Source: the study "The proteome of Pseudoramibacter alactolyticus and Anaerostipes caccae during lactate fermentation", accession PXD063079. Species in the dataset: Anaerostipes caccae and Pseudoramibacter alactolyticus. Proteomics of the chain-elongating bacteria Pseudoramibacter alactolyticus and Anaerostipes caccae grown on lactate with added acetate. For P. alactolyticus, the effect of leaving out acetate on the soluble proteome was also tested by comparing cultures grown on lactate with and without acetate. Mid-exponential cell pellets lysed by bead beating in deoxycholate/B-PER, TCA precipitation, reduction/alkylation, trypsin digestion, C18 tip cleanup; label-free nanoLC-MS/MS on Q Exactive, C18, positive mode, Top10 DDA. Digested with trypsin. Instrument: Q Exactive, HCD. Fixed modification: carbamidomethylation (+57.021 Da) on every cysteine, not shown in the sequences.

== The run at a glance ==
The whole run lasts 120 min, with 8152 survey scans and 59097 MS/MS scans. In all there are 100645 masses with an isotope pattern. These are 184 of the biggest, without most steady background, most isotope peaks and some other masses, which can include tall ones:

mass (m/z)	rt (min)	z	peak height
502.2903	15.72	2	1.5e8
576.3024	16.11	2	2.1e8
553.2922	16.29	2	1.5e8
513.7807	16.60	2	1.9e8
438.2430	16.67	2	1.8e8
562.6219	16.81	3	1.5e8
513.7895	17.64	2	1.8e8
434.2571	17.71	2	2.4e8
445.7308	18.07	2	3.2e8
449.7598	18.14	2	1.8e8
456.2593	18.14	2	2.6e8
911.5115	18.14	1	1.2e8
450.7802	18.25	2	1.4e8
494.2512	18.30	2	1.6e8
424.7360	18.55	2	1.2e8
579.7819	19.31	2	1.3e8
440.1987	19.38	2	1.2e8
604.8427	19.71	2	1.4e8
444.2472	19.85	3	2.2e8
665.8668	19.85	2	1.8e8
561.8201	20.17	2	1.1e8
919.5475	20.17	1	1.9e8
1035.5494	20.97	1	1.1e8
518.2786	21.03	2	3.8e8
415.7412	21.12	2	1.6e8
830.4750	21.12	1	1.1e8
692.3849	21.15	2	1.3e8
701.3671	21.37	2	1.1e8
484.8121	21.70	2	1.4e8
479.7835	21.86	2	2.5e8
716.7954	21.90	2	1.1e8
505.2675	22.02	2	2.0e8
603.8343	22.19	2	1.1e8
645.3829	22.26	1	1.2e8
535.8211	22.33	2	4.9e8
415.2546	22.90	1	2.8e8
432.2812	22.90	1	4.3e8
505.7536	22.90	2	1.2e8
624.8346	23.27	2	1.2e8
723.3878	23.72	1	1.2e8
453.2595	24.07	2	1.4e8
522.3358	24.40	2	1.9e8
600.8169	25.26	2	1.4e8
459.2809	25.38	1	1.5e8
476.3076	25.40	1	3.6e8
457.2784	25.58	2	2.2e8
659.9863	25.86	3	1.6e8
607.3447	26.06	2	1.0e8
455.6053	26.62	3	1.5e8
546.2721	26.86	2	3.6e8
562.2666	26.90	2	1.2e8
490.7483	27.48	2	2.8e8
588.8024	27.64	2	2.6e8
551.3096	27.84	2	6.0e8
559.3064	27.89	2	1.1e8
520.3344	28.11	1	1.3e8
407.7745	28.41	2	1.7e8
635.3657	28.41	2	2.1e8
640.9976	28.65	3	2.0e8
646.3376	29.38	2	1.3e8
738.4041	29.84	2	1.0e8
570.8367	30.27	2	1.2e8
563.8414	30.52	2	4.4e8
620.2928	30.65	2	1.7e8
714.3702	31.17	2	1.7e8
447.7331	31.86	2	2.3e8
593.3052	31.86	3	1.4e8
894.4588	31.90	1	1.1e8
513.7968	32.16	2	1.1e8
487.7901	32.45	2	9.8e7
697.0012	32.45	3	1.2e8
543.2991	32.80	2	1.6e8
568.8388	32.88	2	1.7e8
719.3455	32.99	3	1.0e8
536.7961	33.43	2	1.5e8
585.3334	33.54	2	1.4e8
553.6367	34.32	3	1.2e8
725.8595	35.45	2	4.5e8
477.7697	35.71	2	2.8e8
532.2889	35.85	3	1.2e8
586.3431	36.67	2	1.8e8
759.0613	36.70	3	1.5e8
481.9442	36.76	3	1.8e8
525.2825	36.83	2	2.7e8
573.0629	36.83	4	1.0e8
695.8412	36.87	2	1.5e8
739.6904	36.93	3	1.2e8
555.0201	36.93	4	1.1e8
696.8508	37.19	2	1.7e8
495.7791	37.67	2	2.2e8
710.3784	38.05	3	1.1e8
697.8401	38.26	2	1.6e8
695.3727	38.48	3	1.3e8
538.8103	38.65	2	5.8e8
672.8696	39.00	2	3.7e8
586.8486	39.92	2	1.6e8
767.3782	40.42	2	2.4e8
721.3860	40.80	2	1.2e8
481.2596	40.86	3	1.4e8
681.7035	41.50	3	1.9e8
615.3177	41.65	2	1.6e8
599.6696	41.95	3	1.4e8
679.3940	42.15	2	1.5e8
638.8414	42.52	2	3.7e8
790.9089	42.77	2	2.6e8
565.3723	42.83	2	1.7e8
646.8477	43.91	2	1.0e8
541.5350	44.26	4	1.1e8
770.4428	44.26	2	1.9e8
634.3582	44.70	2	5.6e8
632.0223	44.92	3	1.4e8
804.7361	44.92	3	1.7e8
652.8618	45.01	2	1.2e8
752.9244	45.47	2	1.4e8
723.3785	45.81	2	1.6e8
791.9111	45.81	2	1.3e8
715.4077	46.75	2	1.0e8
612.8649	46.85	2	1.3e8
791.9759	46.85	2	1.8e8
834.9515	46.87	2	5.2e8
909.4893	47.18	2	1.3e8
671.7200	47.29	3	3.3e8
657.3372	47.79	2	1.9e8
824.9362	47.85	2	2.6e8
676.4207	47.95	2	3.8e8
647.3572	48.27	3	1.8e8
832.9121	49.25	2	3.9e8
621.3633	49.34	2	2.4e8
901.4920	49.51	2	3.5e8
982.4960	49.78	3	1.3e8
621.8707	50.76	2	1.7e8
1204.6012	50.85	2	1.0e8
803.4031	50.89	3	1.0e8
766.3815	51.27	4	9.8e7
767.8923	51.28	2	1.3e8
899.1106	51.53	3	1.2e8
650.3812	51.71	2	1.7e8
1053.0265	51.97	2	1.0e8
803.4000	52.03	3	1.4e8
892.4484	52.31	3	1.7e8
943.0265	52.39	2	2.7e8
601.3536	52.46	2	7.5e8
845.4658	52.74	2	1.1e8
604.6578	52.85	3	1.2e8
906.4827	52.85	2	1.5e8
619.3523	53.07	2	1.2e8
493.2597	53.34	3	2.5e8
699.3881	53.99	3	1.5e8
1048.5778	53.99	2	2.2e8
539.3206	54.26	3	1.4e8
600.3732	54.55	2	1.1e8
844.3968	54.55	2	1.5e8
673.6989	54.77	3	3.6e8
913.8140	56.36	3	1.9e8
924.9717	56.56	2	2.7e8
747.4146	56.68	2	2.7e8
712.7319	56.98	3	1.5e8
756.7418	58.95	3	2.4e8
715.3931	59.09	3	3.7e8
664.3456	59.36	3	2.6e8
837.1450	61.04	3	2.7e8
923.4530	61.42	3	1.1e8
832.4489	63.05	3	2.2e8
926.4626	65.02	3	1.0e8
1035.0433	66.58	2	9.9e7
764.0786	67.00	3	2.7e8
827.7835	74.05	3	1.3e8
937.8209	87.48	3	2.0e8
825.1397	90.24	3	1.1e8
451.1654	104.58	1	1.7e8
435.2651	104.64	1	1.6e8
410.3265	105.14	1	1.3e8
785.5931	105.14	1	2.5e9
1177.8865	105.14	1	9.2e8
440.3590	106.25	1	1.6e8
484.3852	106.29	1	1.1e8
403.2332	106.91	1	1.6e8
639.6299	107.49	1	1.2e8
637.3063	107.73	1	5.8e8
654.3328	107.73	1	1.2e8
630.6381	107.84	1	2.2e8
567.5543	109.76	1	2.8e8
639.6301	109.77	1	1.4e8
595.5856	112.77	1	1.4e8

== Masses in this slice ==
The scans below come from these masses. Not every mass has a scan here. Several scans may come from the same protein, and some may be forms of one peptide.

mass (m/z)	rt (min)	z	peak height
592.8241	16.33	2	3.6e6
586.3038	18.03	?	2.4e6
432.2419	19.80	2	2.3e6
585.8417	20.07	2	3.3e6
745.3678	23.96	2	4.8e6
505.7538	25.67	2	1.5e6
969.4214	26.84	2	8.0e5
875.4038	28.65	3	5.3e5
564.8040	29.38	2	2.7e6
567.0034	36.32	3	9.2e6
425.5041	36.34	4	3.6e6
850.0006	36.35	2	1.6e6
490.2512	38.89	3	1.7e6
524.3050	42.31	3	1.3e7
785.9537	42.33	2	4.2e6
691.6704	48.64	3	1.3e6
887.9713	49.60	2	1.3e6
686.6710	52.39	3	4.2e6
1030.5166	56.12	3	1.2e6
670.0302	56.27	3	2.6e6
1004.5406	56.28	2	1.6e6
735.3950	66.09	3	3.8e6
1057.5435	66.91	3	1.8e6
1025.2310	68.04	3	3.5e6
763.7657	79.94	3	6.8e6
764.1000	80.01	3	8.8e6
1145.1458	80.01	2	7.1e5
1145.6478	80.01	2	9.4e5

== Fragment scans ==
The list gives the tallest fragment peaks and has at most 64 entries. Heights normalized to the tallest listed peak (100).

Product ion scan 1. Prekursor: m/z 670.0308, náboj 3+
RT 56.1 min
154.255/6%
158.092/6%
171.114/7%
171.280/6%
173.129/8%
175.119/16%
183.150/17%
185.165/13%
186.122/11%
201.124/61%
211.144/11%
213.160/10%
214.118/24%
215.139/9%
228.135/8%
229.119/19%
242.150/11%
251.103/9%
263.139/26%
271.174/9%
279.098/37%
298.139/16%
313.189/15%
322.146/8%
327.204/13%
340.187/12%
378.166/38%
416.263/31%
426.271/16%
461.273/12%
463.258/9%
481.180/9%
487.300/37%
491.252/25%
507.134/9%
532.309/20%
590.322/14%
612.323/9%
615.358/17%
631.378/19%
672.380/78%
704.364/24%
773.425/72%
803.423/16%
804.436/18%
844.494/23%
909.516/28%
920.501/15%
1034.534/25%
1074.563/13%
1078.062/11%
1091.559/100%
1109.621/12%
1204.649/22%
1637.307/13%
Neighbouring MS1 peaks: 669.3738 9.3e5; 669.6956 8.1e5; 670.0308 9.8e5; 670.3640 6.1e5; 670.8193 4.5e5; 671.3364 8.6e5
Rank 1: YDVLVNVIGGGFTGQAGAIR isolated at M+1
Confidence in the match: 99%
Ions assigned: 175.119 y(1); 416.263 y(4); 487.300 y(5); 615.358 y(6); 672.380 y(7); 773.425 y(8); 920.501 y(9); 1034.534 y(11); 1091.559 y(12); 1204.649 y(13); 279.098 b(2); 378.166 b(3); 491.252 b(4); 590.322 b(5); 704.364 b(6); 803.423 b(7); 158.092 y(1)-NH3; 271.174 y(2)-NH3; 251.103 a(2); 463.258 a(4); 171.114 IG internal; 185.165 VL-CO internal; 186.122 VN-CO internal; 213.160 VL internal; 214.118 VN internal; 228.135 IGG internal; 242.150 GAI internal; 313.189 VNV internal; 327.204 LVN internal; 426.271 VLVN internal

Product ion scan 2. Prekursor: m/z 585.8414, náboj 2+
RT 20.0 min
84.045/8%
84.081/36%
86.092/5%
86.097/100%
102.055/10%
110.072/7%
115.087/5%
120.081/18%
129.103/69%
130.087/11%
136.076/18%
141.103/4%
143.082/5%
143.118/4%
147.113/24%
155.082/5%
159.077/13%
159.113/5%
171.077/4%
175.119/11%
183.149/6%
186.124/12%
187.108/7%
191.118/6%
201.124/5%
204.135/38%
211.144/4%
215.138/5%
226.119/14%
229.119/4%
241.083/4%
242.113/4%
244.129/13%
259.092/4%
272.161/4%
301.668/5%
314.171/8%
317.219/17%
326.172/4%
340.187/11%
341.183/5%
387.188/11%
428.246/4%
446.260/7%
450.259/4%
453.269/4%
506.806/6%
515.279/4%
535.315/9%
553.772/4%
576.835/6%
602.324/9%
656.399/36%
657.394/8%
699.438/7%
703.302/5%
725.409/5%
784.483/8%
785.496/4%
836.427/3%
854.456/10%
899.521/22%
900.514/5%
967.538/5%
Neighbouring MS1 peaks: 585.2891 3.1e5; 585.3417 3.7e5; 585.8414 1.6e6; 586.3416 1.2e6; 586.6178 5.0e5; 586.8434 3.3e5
Rank 1: TGIDKPIEIGK
Confidence in the match: 99%
Ions assigned: 147.113 y(1); 204.135 y(2); 317.219 y(3); 446.260 y(4); 656.399 y(6); 784.483 y(7); 899.521 y(8); 450.259 y(8)++; 506.806 y(9)++; 535.315 y(10)++; 159.077 b(2); 272.161 b(3); 387.188 b(4); 515.279 b(5); 725.409 b(7); 854.456 b(8); 967.538 b(9); 129.103 y(1)-H2O; 130.087 y(1)-NH3; 186.124 y(2)-H2O; 187.108 y(2)-NH3; 428.246 y(4)-H2O; 576.835 parent-H2O++; 183.149 PI-CO internal; 201.124 ID-CO internal; 211.144 PI internal; 229.119 ID internal; 244.129 DK internal; 340.187 PIE internal; 341.183 DKP internal; 453.269 PIEI internal; 84.045 imm E-H2O; 84.081 imm K-NH3; 86.097 imm L/I; 102.055 imm E

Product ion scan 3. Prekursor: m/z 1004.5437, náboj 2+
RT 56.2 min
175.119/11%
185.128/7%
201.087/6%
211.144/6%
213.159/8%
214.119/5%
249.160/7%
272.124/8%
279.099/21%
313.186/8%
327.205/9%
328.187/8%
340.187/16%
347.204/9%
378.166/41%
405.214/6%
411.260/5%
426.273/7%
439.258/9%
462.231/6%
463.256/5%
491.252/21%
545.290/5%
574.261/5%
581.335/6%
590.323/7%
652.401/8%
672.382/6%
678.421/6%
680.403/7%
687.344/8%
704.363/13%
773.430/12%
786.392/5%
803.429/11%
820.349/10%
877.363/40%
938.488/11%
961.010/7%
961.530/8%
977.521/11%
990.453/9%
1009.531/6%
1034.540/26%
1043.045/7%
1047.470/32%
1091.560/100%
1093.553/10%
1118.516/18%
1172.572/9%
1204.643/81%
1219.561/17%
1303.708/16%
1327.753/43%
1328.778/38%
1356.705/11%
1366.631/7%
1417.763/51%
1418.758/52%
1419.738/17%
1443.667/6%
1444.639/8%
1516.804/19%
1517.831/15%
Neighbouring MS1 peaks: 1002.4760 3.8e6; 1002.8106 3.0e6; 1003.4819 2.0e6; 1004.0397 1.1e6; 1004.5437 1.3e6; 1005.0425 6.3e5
Rank 1: YDVLVNVIGGGFTGQAGAIR isolated at M+1
Confidence in the match: 99%
Ions assigned: 175.119 y(1); 672.382 y(7); 773.430 y(8); 977.521 y(10); 1034.540 y(11); 1091.560 y(12); 1204.643 y(13); 1303.708 y(14); 1417.763 y(15); 1516.804 y(16); 279.099 b(2); 378.166 b(3); 491.252 b(4); 590.323 b(5); 704.363 b(6); 803.429 b(7); 687.344 b(6)-NH3; 786.392 b(7)-NH3; 463.256 a(4); 185.128 AI internal; 213.159 VL internal; 214.119 VN internal; 313.186 VNV internal; 327.205 LVN internal; 328.187 DVL internal; 426.273 VLVN internal; 1418.758 y(15) 13C

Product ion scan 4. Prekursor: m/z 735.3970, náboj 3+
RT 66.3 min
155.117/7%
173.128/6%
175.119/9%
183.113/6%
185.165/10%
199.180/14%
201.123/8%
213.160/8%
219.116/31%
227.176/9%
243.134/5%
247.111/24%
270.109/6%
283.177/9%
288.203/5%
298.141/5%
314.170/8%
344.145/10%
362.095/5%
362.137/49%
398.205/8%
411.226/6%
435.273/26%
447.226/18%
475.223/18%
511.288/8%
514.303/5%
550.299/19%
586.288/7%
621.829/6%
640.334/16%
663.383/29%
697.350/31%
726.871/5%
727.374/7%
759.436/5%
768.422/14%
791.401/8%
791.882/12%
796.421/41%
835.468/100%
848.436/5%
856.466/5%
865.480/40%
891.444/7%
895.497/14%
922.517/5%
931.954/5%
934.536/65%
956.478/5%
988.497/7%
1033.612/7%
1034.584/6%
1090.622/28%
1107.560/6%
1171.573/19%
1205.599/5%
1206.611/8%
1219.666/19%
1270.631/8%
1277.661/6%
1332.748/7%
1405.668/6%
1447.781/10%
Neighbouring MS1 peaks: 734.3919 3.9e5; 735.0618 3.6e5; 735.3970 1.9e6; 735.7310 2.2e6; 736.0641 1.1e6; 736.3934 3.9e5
Rank 1: M[+15.9949]VDIPGKDLEGVVTAIDFLR
Confidence in the match: 99%
Ions assigned: 175.119 y(1); 288.203 y(2); 435.273 y(3); 550.299 y(4); 663.383 y(5); 835.468 y(7); 934.536 y(8); 1033.612 y(9); 1090.622 y(10); 1219.666 y(11); 1332.748 y(12); 1447.781 y(13); 865.480 y(16)++; 247.111 b(2); 362.137 b(3); 475.223 b(4); 1171.573 b(11); 586.288 b(11)++; 1270.631 b(12); 856.466 y(16)-H2O++; 183.113 b(2)-CH4SO; 298.141 b(3)-CH4SO; 411.226 b(4)-CH4SO; 726.871 b(14)-H2O++; 727.374 b(14)-NH3++; 219.116 a(2); 447.226 a(4); 173.128 VT-CO internal; 201.123 VT internal; 243.134 LE internal; 283.177 PGK internal; 398.205 PGKD internal; 511.288 PGKDL internal; 640.334 PGKDLE internal

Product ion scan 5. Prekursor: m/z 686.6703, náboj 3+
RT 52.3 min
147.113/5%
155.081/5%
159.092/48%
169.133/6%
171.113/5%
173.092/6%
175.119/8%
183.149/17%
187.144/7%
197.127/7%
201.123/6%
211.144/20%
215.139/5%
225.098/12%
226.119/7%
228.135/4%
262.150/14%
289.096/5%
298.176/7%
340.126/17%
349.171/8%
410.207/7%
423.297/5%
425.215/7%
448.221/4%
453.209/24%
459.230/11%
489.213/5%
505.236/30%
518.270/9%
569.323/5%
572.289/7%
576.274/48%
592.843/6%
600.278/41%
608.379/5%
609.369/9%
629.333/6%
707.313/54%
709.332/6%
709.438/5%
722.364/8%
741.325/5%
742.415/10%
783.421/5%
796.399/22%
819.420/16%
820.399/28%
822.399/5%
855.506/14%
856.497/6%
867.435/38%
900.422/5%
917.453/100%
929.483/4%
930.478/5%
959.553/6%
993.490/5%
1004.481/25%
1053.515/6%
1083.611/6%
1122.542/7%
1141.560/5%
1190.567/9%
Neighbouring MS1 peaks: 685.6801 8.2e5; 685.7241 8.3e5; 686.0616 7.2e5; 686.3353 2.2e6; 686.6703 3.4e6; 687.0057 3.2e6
Rank 1: SHDIFPVAWSPLMAGGESR isolated at M+1
Confidence in the match: 99%
Ions assigned: 175.119 y(1); 262.150 y(2); 505.236 y(5); 576.274 y(6); 707.313 y(7); 820.399 y(8); 917.453 y(9); 459.230 y(9)++; 1004.481 y(10); 1190.567 y(11); 225.098 b(2); 340.126 b(3); 453.209 b(4); 600.278 b(5); 349.171 b(6)++; 796.399 b(7); 867.435 b(8); 1053.515 b(9); 900.422 y(9)-NH3; 425.215 b(8)-H2O++; 1122.542 b(10)-H2O; 169.133 PV-CO internal; 171.113 VA internal; 183.149 PL-CO internal; 197.127 PV internal; 211.144 PL internal; 298.176 SPL internal; 159.092 imm W

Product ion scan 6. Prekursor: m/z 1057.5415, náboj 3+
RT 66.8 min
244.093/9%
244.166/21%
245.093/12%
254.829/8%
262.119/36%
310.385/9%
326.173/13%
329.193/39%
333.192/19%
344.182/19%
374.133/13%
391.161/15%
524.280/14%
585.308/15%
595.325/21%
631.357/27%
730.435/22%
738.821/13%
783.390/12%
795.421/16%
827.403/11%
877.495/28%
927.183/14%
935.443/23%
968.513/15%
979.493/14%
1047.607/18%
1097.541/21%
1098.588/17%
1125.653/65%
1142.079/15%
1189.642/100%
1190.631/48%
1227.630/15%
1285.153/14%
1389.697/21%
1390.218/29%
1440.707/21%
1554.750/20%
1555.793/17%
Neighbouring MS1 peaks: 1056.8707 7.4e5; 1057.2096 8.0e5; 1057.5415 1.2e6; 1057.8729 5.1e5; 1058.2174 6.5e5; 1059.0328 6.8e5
Rank 1: FNEPIDASKLEELKN[+0.9840]DYDAVFVGAGLWK isolated at M+1
Confidence in the match: 50%
Other candidates: FNEPIDASKLEELKNDYDAVFVGAGLWK isolated at M+2 (prob. 40%)
Either deamidation, or the instrument picked a heavier isotope.
Ions assigned, assuming the first: 333.192 y(2); 631.357 y(6); 877.495 y(8); 1047.607 y(10); 1440.707 y(13); 1227.630 y(22)++; 1285.153 y(23)++; 1390.218 y(25)++; 262.119 b(2); 391.161 b(3); 245.093 b(2)-NH3; 374.133 b(3)-NH3; 326.173 PID internal

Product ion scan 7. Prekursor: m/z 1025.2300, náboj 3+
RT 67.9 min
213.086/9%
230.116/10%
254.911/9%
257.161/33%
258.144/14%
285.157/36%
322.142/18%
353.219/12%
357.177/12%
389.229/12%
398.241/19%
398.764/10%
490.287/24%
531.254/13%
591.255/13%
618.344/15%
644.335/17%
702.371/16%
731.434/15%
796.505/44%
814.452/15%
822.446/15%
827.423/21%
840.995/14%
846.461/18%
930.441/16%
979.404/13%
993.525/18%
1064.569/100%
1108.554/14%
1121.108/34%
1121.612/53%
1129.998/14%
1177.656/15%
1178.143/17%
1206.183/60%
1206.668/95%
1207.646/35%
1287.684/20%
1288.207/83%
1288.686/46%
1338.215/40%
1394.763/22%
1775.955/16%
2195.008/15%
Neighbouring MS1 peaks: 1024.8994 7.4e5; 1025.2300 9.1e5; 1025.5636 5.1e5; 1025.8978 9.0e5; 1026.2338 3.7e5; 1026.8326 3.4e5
Rank 1: AGGVLTYGIIPTRLPQEVVDFDIQTIEK isolated at M+1
Confidence in the match: 90%
Ions assigned: 490.287 y(4); 618.344 y(5); 731.434 y(6); 846.461 y(7); 993.525 y(8); 1108.554 y(9); 1064.569 y(18)++; 1121.108 y(19)++; 1177.656 y(20)++; 1206.183 y(21)++; 1287.684 y(22)++; 1338.215 y(23)++; 1394.763 y(24)++; 285.157 b(4); 398.241 b(5); 258.144 y(2)-H2O; 1288.686 y(11)-H2O; 644.335 b(7)-H2O; 814.452 b(9)-H2O; 257.161 a(4); 230.116 QT internal; 322.142 TYG internal; 357.177 QEV internal; 1121.612 y(19)++ 13C

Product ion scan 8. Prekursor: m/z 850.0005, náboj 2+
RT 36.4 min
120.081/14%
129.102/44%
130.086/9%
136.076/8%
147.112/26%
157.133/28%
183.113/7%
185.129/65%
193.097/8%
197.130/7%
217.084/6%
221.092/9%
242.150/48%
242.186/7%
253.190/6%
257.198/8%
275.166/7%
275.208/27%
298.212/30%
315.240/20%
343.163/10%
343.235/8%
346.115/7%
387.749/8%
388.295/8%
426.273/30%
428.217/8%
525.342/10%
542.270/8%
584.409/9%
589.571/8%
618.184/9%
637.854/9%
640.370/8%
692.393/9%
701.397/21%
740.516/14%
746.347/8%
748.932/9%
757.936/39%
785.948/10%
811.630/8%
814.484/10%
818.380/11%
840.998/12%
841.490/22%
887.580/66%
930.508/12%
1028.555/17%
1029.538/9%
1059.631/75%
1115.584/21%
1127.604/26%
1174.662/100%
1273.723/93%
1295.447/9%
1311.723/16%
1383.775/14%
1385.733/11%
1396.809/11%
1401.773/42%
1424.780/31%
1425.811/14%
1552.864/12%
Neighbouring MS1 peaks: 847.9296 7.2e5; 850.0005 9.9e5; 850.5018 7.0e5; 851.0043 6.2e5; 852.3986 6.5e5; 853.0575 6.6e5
Rank 1: ALLQVDGDFRPVLKK
Confidence in the match: 99%
Ions assigned: 147.112 y(1); 275.208 y(2); 388.295 y(3); 584.409 y(5); 740.516 y(6); 887.580 y(7); 1059.631 y(9); 1174.662 y(10); 1273.723 y(11); 1401.773 y(12); 701.397 y(12)++; 757.936 y(13)++; 814.484 y(14)++; 185.129 b(2); 298.212 b(3); 426.273 b(4); 525.342 b(5); 640.370 b(6); 1115.584 b(10); 1311.723 b(12); 1424.780 b(13); 1552.864 b(14); 129.102 y(1)-H2O; 130.086 y(1)-NH3; 257.198 y(2)-H2O; 1383.775 y(12)-H2O; 692.393 y(12)-H2O++; 748.932 y(13)-H2O++; 157.133 a(2); 840.998 parent-H2O++; 841.490 parent-NH3++; 197.130 PV internal; 242.150 LQ internal; 242.186 LK internal; 343.163 QVD internal; 120.081 imm F

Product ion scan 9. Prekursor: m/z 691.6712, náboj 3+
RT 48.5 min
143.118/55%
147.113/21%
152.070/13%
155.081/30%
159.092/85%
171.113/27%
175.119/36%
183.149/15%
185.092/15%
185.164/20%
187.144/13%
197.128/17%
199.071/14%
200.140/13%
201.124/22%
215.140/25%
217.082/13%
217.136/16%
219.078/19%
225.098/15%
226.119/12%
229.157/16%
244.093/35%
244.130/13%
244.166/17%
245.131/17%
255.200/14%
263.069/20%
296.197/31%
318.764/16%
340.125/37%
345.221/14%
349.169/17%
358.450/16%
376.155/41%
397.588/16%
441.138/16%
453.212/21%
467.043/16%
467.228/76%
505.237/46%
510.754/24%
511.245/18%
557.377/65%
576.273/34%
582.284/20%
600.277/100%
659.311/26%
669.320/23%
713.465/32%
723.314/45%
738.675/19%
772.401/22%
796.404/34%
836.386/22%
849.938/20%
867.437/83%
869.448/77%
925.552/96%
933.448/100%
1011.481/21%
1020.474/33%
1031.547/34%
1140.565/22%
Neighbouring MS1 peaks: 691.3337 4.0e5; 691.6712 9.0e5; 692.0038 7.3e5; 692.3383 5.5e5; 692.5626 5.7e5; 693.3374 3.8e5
Rank 1: SHDIFPVAWSPLM[+15.9949]AGGESR
Confidence in the match: 99%
Ions assigned: 175.119 y(1); 505.237 y(5); 576.273 y(6); 723.314 y(7); 836.386 y(8); 933.448 y(9); 467.228 y(9)++; 1020.474 y(10); 225.098 b(2); 340.125 b(3); 453.212 b(4); 600.277 b(5); 349.169 b(6)++; 796.404 b(7); 867.437 b(8); 1140.565 b(10); 659.311 y(7)-CH4SO; 772.401 y(8)-CH4SO; 869.448 y(9)-CH4SO; 143.118 VA-CO internal; 171.113 VA internal; 185.092 SP internal; 197.128 PV internal; 199.071 ES-H2O internal; 217.082 ES internal; 217.136 FP-CO internal; 219.078 M[+15.9949]A internal; 244.093 GGE internal; 245.131 FP internal; 159.092 imm W

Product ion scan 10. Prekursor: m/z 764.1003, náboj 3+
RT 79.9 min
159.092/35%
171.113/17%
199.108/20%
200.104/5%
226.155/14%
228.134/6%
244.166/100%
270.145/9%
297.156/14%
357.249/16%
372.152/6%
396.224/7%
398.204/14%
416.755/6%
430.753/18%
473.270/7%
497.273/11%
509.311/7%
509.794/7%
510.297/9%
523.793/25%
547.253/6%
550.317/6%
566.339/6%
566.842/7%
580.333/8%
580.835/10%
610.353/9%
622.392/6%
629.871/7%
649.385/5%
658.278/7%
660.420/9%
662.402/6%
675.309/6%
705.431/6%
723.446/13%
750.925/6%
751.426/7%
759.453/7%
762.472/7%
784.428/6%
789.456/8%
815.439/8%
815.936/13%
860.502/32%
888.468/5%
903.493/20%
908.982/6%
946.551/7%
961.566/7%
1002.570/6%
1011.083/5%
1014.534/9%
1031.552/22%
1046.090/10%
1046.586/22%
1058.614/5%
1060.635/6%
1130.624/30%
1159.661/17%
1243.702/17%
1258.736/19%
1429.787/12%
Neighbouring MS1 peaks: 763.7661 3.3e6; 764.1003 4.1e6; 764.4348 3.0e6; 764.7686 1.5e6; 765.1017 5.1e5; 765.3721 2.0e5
Rank 1: TPAQVILHWLVQNEFGVIPK isolated at M+1
Confidence in the match: 95%
Ions assigned: 244.166 y(2); 357.249 y(3); 789.456 y(7); 903.493 y(8); 1031.552 y(9); 1130.624 y(10); 1243.702 y(11); 1429.787 y(12); 946.551 y(16)++; 1046.090 y(18)++; 199.108 b(2); 270.145 b(3); 398.204 b(4); 497.273 b(5); 610.353 b(6); 723.446 b(7); 860.502 b(8); 430.753 b(8)++; 1046.586 b(9); 523.793 b(9)++; 1159.661 b(10); 580.333 b(10)++; 1258.736 b(11); 629.871 b(11)++; 750.925 b(13)++; 815.439 b(14)++; 226.155 y(2)-H2O; 1014.534 y(9)-NH3; 705.431 b(7)-H2O; 908.982 b(16)-NH3++; 171.113 a(2); 200.104 AQ internal; 228.134 QV internal; 297.156 PAQ internal; 372.152 QNE internal; 396.224 PAQV internal; 509.311 PAQVI internal; 550.317 ILHW internal; 622.392 PAQVIL internal; 159.092 imm W; 580.835 b(10)++ 13C; 751.426 b(13)++ 13C; 815.936 b(14)++ 13C

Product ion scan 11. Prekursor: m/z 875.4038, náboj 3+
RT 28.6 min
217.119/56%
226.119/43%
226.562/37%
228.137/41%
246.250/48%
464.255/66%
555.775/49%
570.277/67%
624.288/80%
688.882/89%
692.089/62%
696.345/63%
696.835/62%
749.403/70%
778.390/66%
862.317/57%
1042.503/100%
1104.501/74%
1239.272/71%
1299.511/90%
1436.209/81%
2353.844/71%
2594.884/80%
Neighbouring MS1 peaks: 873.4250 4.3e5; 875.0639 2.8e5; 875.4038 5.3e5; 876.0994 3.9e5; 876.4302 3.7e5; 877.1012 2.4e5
Rank 1: GAAETVRENNPLAGCCAQVCPYGK isolated at M+2
Confidence in the match: 60%
Other candidates: something else (prob. 40%)
Ions assigned: 464.255 y(4); 624.288 y(5); 1042.503 b(10); 570.277 b(11)++

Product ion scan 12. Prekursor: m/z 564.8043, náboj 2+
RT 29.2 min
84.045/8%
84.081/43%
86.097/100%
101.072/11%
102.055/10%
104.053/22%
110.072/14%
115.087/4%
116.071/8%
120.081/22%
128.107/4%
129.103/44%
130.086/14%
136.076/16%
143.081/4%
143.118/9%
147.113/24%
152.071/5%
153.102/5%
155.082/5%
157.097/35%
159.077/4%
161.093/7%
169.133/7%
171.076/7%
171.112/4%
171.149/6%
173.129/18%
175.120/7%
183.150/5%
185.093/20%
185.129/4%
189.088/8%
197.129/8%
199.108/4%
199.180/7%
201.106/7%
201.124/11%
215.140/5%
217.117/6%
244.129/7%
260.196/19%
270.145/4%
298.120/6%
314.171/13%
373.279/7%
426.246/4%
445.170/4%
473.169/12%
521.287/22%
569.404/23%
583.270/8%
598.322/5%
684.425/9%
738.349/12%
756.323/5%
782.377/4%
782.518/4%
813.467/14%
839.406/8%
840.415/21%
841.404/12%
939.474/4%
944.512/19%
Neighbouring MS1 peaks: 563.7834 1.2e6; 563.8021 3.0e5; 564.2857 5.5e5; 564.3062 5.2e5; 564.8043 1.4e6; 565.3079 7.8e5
Rank 1: SPMEDPVILK
Confidence in the match: 99%
Ions assigned: 147.113 y(1); 260.196 y(2); 373.279 y(3); 569.404 y(5); 684.425 y(6); 813.467 y(7); 944.512 y(8); 521.287 y(9)++; 185.093 b(2); 445.170 b(4); 756.323 b(7); 129.103 y(1)-H2O; 130.086 y(1)-NH3; 298.120 b(3)-H2O; 157.097 a(2); 169.133 PV-CO internal; 197.129 PV internal; 473.169 PMED internal; 84.045 imm E-H2O; 84.081 imm K-NH3; 86.097 imm L/I; 102.055 imm E; 104.053 imm M

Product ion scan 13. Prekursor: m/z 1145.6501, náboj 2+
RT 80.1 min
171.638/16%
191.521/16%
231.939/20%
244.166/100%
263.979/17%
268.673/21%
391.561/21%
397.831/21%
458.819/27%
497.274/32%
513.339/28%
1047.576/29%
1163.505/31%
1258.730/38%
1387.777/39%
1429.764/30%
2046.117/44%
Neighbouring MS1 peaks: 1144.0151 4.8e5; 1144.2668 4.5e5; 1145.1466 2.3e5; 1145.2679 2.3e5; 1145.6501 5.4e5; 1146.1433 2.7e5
Rank 1: TPAQVILHWLVQNEFGVIPK isolated at M+1
Confidence in the match: 90%
Ions assigned: 244.166 y(2); 513.339 y(5); 497.274 b(5); 1258.730 b(11); 2046.117 b(18)

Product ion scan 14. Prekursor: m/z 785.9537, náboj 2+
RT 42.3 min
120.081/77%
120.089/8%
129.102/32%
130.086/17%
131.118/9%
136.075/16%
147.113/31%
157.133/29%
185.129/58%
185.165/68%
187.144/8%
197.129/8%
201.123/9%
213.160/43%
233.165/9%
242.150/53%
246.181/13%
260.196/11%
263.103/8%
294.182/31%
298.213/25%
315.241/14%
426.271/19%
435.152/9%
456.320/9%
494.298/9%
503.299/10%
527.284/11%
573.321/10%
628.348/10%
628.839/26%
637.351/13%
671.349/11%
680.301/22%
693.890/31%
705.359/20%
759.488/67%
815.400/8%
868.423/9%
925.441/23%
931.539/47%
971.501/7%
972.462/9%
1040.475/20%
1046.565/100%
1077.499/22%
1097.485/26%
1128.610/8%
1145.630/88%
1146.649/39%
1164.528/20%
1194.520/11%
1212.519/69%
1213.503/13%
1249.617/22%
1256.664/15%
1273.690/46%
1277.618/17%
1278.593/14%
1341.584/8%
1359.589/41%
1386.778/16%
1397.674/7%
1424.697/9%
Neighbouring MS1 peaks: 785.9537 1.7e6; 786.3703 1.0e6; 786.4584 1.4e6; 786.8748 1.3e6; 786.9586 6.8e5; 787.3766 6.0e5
Against scan 8, this peptide measures about 128.09 Da lighter. Recurring here: that scan's b(2), b(3), b(4) and y(1). Moved by the same mass: that scan's y(3) to 260.196 (y(2) here), y(5) to 456.320 (y(4) here), y(7) to 759.488 (y(6) here), y(9) to 931.539 (y(8) here), y(10) to 1046.565 (y(9) here).
Rank 1: ALLQVDGDFRPVLK
Confidence in the match: 99%
Ions assigned: 147.113 y(1); 260.196 y(2); 456.320 y(4); 759.488 y(6); 931.539 y(8); 1046.565 y(9); 1145.630 y(10); 573.321 y(10)++; 1273.690 y(11); 637.351 y(11)++; 1386.778 y(12); 693.890 y(12)++; 185.129 b(2); 298.213 b(3); 426.271 b(4); 129.102 y(1)-H2O; 130.086 y(1)-NH3; 1128.610 y(10)-NH3; 1256.664 y(11)-NH3; 628.348 y(11)-H2O++; 628.839 y(11)-NH3++; 157.133 a(2); 185.165 VL-CO internal; 197.129 PV internal; 213.160 VL internal; 242.150 LQ internal; 263.103 DF internal; 435.152 DGDF internal; 120.081 imm F

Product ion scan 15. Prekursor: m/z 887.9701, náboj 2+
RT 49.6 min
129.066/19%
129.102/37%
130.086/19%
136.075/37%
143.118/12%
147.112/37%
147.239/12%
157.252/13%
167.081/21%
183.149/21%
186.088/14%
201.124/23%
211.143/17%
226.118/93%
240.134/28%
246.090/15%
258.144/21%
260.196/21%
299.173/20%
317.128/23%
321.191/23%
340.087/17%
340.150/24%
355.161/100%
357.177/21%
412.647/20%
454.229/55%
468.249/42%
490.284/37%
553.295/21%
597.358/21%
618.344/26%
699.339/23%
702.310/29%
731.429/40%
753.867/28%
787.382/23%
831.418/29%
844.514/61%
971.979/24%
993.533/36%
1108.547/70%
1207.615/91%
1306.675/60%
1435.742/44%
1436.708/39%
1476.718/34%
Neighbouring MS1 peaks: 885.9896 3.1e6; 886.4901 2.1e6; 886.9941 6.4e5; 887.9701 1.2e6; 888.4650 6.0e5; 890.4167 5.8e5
Rank 1: LPQEVVDFDIQTIEK isolated at M+1
Confidence in the match: 99%
Ions assigned: 147.112 y(1); 490.284 y(4); 618.344 y(5); 731.429 y(6); 993.533 y(8); 1108.547 y(9); 1207.615 y(10); 1306.675 y(11); 1435.742 y(12); 211.143 b(2); 468.249 b(4); 129.102 y(1)-H2O; 130.086 y(1)-NH3; 258.144 y(2)-H2O; 321.191 b(3)-H2O; 183.149 a(2); 355.161 PQE internal; 357.177 QEV internal; 454.229 PQEV internal; 553.295 PQEVV internal

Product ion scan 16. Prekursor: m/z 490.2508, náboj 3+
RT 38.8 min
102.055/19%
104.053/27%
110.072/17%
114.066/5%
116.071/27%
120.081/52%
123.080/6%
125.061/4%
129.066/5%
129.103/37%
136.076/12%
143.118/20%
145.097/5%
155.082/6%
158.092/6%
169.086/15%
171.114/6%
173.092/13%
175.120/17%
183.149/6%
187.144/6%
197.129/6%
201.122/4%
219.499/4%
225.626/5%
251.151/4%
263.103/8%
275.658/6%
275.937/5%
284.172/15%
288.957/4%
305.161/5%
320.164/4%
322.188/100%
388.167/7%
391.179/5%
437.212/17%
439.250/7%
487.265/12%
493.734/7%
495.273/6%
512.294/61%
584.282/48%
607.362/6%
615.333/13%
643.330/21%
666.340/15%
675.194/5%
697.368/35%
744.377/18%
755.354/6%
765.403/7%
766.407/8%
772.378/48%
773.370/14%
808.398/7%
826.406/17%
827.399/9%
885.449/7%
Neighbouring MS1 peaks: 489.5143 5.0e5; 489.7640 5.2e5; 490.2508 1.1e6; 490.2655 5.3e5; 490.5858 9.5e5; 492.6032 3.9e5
Rank 1: IRQNMEIFDFR
Confidence in the match: 99%
Ions assigned: 175.120 y(1); 322.188 y(2); 437.212 y(3); 584.282 y(4); 697.368 y(5); 826.406 y(6); 512.294 b(4); 643.330 b(5); 772.378 b(6); 885.449 b(7); 158.092 y(1)-NH3; 305.161 y(2)-NH3; 808.398 y(6)-H2O; 495.273 b(4)-NH3; 755.354 b(6)-NH3; 744.377 a(6); 263.103 FD internal; 102.055 imm E; 104.053 imm M; 120.081 imm F

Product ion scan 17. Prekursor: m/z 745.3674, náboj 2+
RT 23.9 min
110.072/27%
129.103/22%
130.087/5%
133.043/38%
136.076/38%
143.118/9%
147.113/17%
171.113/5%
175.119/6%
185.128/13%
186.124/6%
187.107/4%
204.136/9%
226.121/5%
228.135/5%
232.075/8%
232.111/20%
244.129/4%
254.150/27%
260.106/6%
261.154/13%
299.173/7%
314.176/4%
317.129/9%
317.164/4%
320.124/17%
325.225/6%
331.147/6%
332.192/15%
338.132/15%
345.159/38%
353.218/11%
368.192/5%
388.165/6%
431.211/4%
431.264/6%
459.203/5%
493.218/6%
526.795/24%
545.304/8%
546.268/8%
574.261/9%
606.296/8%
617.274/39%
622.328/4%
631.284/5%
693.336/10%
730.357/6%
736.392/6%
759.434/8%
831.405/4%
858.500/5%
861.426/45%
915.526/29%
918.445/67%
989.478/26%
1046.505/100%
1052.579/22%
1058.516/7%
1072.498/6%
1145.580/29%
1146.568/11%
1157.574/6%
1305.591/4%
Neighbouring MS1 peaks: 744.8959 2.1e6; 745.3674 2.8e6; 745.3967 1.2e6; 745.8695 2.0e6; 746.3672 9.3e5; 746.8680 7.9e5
Rank 1: IACVGAGPASLSCAR
Confidence in the match: 99%
Ions assigned: 175.119 y(1); 493.218 y(4); 606.296 y(5); 693.336 y(6); 861.426 y(8); 431.211 y(8)++; 918.445 y(9); 989.478 y(10); 1046.505 y(11); 1145.580 y(12); 1305.591 y(13); 185.128 b(2); 345.159 b(3); 317.164 a(3); 226.121 AGP internal; 228.135 VGA internal; 317.129 CVG internal; 388.165 ACVG internal; 133.043 imm C(cam)

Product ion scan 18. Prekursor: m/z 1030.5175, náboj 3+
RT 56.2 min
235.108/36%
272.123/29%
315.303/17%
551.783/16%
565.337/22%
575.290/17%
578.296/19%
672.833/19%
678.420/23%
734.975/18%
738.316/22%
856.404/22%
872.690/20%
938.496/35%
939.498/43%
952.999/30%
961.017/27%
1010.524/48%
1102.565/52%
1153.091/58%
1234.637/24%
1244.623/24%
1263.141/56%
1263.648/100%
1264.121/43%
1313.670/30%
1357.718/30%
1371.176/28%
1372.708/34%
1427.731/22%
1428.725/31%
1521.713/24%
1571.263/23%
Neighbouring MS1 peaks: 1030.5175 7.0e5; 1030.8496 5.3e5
Rank 1: YALDTGYTAIDTAQVYLNEEAVGEGIRR isolated at M+1
Confidence in the match: 90%
Ions assigned: 952.999 y(17)++; 1010.524 y(18)++; 1102.565 y(20)++; 1153.091 y(21)++; 1234.637 y(22)++; 1263.141 y(23)++; 1313.670 y(24)++; 1371.176 y(25)++; 1427.731 y(26)++; 235.108 b(2); 1263.648 y(23)++ 13C

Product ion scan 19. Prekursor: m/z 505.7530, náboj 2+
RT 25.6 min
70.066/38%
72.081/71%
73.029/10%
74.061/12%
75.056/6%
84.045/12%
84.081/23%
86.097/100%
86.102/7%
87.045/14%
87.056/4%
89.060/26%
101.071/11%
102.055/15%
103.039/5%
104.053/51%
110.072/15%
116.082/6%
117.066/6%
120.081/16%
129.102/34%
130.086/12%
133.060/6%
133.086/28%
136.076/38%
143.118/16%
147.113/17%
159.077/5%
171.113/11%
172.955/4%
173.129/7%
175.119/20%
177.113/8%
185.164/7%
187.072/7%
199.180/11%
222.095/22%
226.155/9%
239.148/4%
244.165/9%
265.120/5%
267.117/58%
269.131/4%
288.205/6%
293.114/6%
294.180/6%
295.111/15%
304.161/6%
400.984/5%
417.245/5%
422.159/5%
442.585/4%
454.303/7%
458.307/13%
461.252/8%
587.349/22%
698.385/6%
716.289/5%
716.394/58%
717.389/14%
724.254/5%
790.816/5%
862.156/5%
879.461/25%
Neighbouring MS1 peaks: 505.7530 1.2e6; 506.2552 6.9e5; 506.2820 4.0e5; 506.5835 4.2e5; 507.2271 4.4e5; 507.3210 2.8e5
Rank 1: MYEEGLLR
Confidence in the match: 99%
Ions assigned: 175.119 y(1); 288.205 y(2); 458.307 y(4); 587.349 y(5); 294.180 y(5)++; 716.394 y(6); 879.461 y(7); 295.111 b(2); 698.385 y(6)-H2O; 267.117 a(2); 143.118 GL-CO internal; 159.077 EG-CO internal; 171.113 GL internal; 187.072 EG internal; 265.120 YE-CO internal; 293.114 YE internal; 422.159 YEE internal; 84.045 imm E-H2O; 86.097 imm L/I; 102.055 imm E; 104.053 imm M; 136.076 imm Y

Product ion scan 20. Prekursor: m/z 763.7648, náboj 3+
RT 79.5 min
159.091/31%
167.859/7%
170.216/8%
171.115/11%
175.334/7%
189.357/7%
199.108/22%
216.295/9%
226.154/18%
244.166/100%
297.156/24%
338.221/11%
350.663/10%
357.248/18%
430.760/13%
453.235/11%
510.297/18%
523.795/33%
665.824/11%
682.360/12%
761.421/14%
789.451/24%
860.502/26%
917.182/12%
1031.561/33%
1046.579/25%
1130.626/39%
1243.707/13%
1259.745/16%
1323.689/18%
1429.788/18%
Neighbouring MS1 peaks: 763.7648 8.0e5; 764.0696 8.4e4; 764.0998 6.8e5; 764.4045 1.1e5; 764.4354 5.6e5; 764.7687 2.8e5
Rank 1: TPAQVILHWLVQNEFGVIPK
Confidence in the match: 90%
Ions assigned: 244.166 y(2); 357.248 y(3); 789.451 y(7); 1031.561 y(9); 1130.626 y(10); 1243.707 y(11); 1429.788 y(12); 199.108 b(2); 860.502 b(8); 430.760 b(8)++; 1046.579 b(9); 523.795 b(9)++; 226.154 y(2)-H2O; 171.115 a(2); 297.156 PAQ internal; 159.091 imm W

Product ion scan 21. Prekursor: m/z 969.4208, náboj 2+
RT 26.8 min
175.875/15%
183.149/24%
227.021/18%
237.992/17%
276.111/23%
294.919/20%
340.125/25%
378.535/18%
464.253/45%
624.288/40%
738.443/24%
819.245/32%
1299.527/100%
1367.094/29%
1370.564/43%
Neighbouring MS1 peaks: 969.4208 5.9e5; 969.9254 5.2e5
Rank 1: ENNPLAGCCAQVCPYGK
Confidence in the match: 90%
Ions assigned: 464.253 y(4); 624.288 y(5); 1299.527 y(11); 1370.564 y(12); 340.125 b(3)-H2O

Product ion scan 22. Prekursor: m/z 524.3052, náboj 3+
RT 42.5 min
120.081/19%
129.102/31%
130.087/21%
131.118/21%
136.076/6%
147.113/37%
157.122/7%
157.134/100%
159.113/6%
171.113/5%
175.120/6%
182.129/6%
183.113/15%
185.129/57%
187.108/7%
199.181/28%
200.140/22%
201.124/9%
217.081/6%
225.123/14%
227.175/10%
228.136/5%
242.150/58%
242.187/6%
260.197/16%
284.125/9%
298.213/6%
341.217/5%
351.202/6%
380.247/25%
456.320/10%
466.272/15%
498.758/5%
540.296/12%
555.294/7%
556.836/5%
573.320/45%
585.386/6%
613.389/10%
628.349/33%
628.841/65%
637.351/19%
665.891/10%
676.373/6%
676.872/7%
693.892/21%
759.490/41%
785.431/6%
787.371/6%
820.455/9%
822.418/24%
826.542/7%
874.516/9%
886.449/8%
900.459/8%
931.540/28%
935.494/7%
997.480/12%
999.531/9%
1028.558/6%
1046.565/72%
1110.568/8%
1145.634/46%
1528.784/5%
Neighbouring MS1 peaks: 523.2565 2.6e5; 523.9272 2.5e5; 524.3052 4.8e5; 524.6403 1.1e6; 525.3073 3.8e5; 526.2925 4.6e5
Same neutral mass as scan 14, in a different charge state and at about the same time. Recurring here: scan 14's y(4), y(6), y(8), y(9), y(10), y(10)++, y(11)++ and y(12)++.
Rank 1: ALLQVDGDFRPVLK
Confidence in the match: 99%
Ions assigned: 147.113 y(1); 260.197 y(2); 456.320 y(4); 759.490 y(6); 380.247 y(6)++; 874.516 y(7); 931.540 y(8); 466.272 y(8)++; 1046.565 y(9); 1145.634 y(10); 573.320 y(10)++; 637.351 y(11)++; 693.892 y(12)++; 185.129 b(2); 298.213 b(3); 129.102 y(1)-H2O; 130.087 y(1)-NH3; 242.187 y(2)-H2O; 1028.558 y(9)-H2O; 628.349 y(11)-H2O++; 628.841 y(11)-NH3++; 157.134 a(2); 199.181 LL-CO internal; 200.140 QV-CO internal; 227.175 LL internal; 228.136 QV internal; 242.150 LQ internal; 341.217 LQV internal; 120.081 imm F

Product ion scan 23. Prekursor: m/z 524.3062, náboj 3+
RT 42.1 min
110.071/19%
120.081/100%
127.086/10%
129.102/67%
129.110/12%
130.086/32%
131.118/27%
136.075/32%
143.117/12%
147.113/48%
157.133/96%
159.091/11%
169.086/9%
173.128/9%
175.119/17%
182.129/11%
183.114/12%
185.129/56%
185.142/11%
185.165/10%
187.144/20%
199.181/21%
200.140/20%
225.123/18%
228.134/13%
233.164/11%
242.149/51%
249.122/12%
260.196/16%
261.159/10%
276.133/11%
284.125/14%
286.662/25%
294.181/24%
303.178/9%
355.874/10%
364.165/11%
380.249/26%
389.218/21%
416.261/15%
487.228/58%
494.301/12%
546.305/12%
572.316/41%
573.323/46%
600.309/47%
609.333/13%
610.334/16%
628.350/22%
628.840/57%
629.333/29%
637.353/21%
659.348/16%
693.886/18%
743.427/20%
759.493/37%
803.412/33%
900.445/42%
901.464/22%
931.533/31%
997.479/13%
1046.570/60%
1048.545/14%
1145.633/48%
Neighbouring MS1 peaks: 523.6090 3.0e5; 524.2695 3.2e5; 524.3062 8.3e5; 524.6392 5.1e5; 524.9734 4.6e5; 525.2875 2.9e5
The same precursor as scan 22 and at about the same time. Shared peaks include scan 22's y(6), y(6)++, y(8), y(9), y(10), y(10)++, y(11)++ and y(12)++.
Rank 1: ALLQVDGDFRPVLK
Confidence in the match: 99%
Ions assigned: 147.113 y(1); 260.196 y(2); 759.493 y(6); 380.249 y(6)++; 931.533 y(8); 1046.570 y(9); 1145.633 y(10); 573.323 y(10)++; 637.353 y(11)++; 693.886 y(12)++; 185.129 b(2); 129.102 y(1)-H2O; 130.086 y(1)-NH3; 628.350 y(11)-H2O++; 628.840 y(11)-NH3++; 157.133 a(2); 200.140 QV-CO internal; 228.134 QV internal; 242.149 LQ internal; 120.081 imm F

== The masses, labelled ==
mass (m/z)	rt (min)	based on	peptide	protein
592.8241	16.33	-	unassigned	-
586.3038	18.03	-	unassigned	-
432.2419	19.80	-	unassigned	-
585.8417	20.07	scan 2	TGIDKPIEIGK	dihydrouracil dehydrogenase (NAD(+)) (B0MHJ1)
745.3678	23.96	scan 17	IACVGAGPASLSCAR	dihydrouracil dehydrogenase (NAD(+)) (B0MHJ1)
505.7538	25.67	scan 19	MYEEGLLR	Oxidoreductase, aldo/keto reductase family protein (B0MGT0)
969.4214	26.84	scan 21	ENNPLAGCCAQVCPYGK	dihydrouracil dehydrogenase (NAD(+)) (B0MHJ1)
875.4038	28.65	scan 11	GAAETVRENNPLAGCCAQVCPYGK isolated at M+2 (uncertain)	dihydrouracil dehydrogenase (NAD(+)) (B0MHJ1), if the peptide is right
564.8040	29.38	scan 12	SPMEDPVILK	Oxidoreductase, aldo/keto reductase family protein (B0MGT0)
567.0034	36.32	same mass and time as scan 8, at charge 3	ALLQVDGDFRPVLKK	rpsI
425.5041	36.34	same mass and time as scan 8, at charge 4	ALLQVDGDFRPVLKK	rpsI
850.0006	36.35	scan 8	ALLQVDGDFRPVLKK	rpsI
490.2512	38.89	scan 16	IRQNMEIFDFR	Oxidoreductase, aldo/keto reductase family protein (B0MGT0)
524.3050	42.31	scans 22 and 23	ALLQVDGDFRPVLK	rpsI
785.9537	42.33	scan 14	ALLQVDGDFRPVLK	rpsI
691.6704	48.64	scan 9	SHDIFPVAWSPLM[+15.9949]AGGESR	Oxidoreductase, aldo/keto reductase family protein (B0MGT0)
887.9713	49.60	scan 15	LPQEVVDFDIQTIEK isolated at M+1	dihydrouracil dehydrogenase (NAD(+)) (B0MHJ1)
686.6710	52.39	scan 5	SHDIFPVAWSPLMAGGESR isolated at M+1	Oxidoreductase, aldo/keto reductase family protein (B0MGT0)
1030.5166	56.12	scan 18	YALDTGYTAIDTAQVYLNEEAVGEGIRR isolated at M+1	Oxidoreductase, aldo/keto reductase family protein (B0MGT0)
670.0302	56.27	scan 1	YDVLVNVIGGGFTGQAGAIR isolated at M+1	rpsI
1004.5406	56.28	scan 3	YDVLVNVIGGGFTGQAGAIR isolated at M+1	rpsI
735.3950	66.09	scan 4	M[+15.9949]VDIPGKDLEGVVTAIDFLR	dihydrouracil dehydrogenase (NAD(+)) (B0MHJ1)
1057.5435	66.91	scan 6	FNEPIDASKLEELKN[+0.9840]DYDAVFVGAGLWK isolated at M+1 (uncertain)	dihydrouracil dehydrogenase (NAD(+)) (B0MHJ1)
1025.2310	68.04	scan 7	AGGVLTYGIIPTRLPQEVVDFDIQTIEK isolated at M+1	dihydrouracil dehydrogenase (NAD(+)) (B0MHJ1)
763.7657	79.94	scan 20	TPAQVILHWLVQNEFGVIPK	Oxidoreductase, aldo/keto reductase family protein (B0MGT0)
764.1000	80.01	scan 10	TPAQVILHWLVQNEFGVIPK isolated at M+1	Oxidoreductase, aldo/keto reductase family protein (B0MGT0)
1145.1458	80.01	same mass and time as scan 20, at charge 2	TPAQVILHWLVQNEFGVIPK	Oxidoreductase, aldo/keto reductase family protein (B0MGT0)
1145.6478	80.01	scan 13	TPAQVILHWLVQNEFGVIPK isolated at M+1	Oxidoreductase, aldo/keto reductase family protein (B0MGT0)

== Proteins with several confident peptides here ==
- Scans 1, 3, 8, 14, 22 and 23: 3 peptides of Small ribosomal subunit protein uS9 (rpsI, B0MGX6, Anaerostipes caccae). These scans cover residues 61-80 and 86-100 of its 130 residues.
- Scans 2, 4, 6, 7, 15, 17 and 21: 7 peptides of dihydrouracil dehydrogenase (NAD(+)) (ANACAC_02953, B0MHJ1, Anaerostipes caccae). These scans cover residues 68-84, 93-103, 130-144, 162-189, 196-223 and 226-245 of its 402 residues. Scan 11 may belong here too.
- Scans 5, 9, 10, 12, 13, 16, 18, 19 and 20: 6 peptides of Oxidoreductase, aldo/keto reductase family protein (ANACAC_03167, B0MGT0, Anaerostipes caccae). These scans cover residues 34-61, 124-131, 176-194, 211-220, 228-247 and 254-264 of its 314 residues.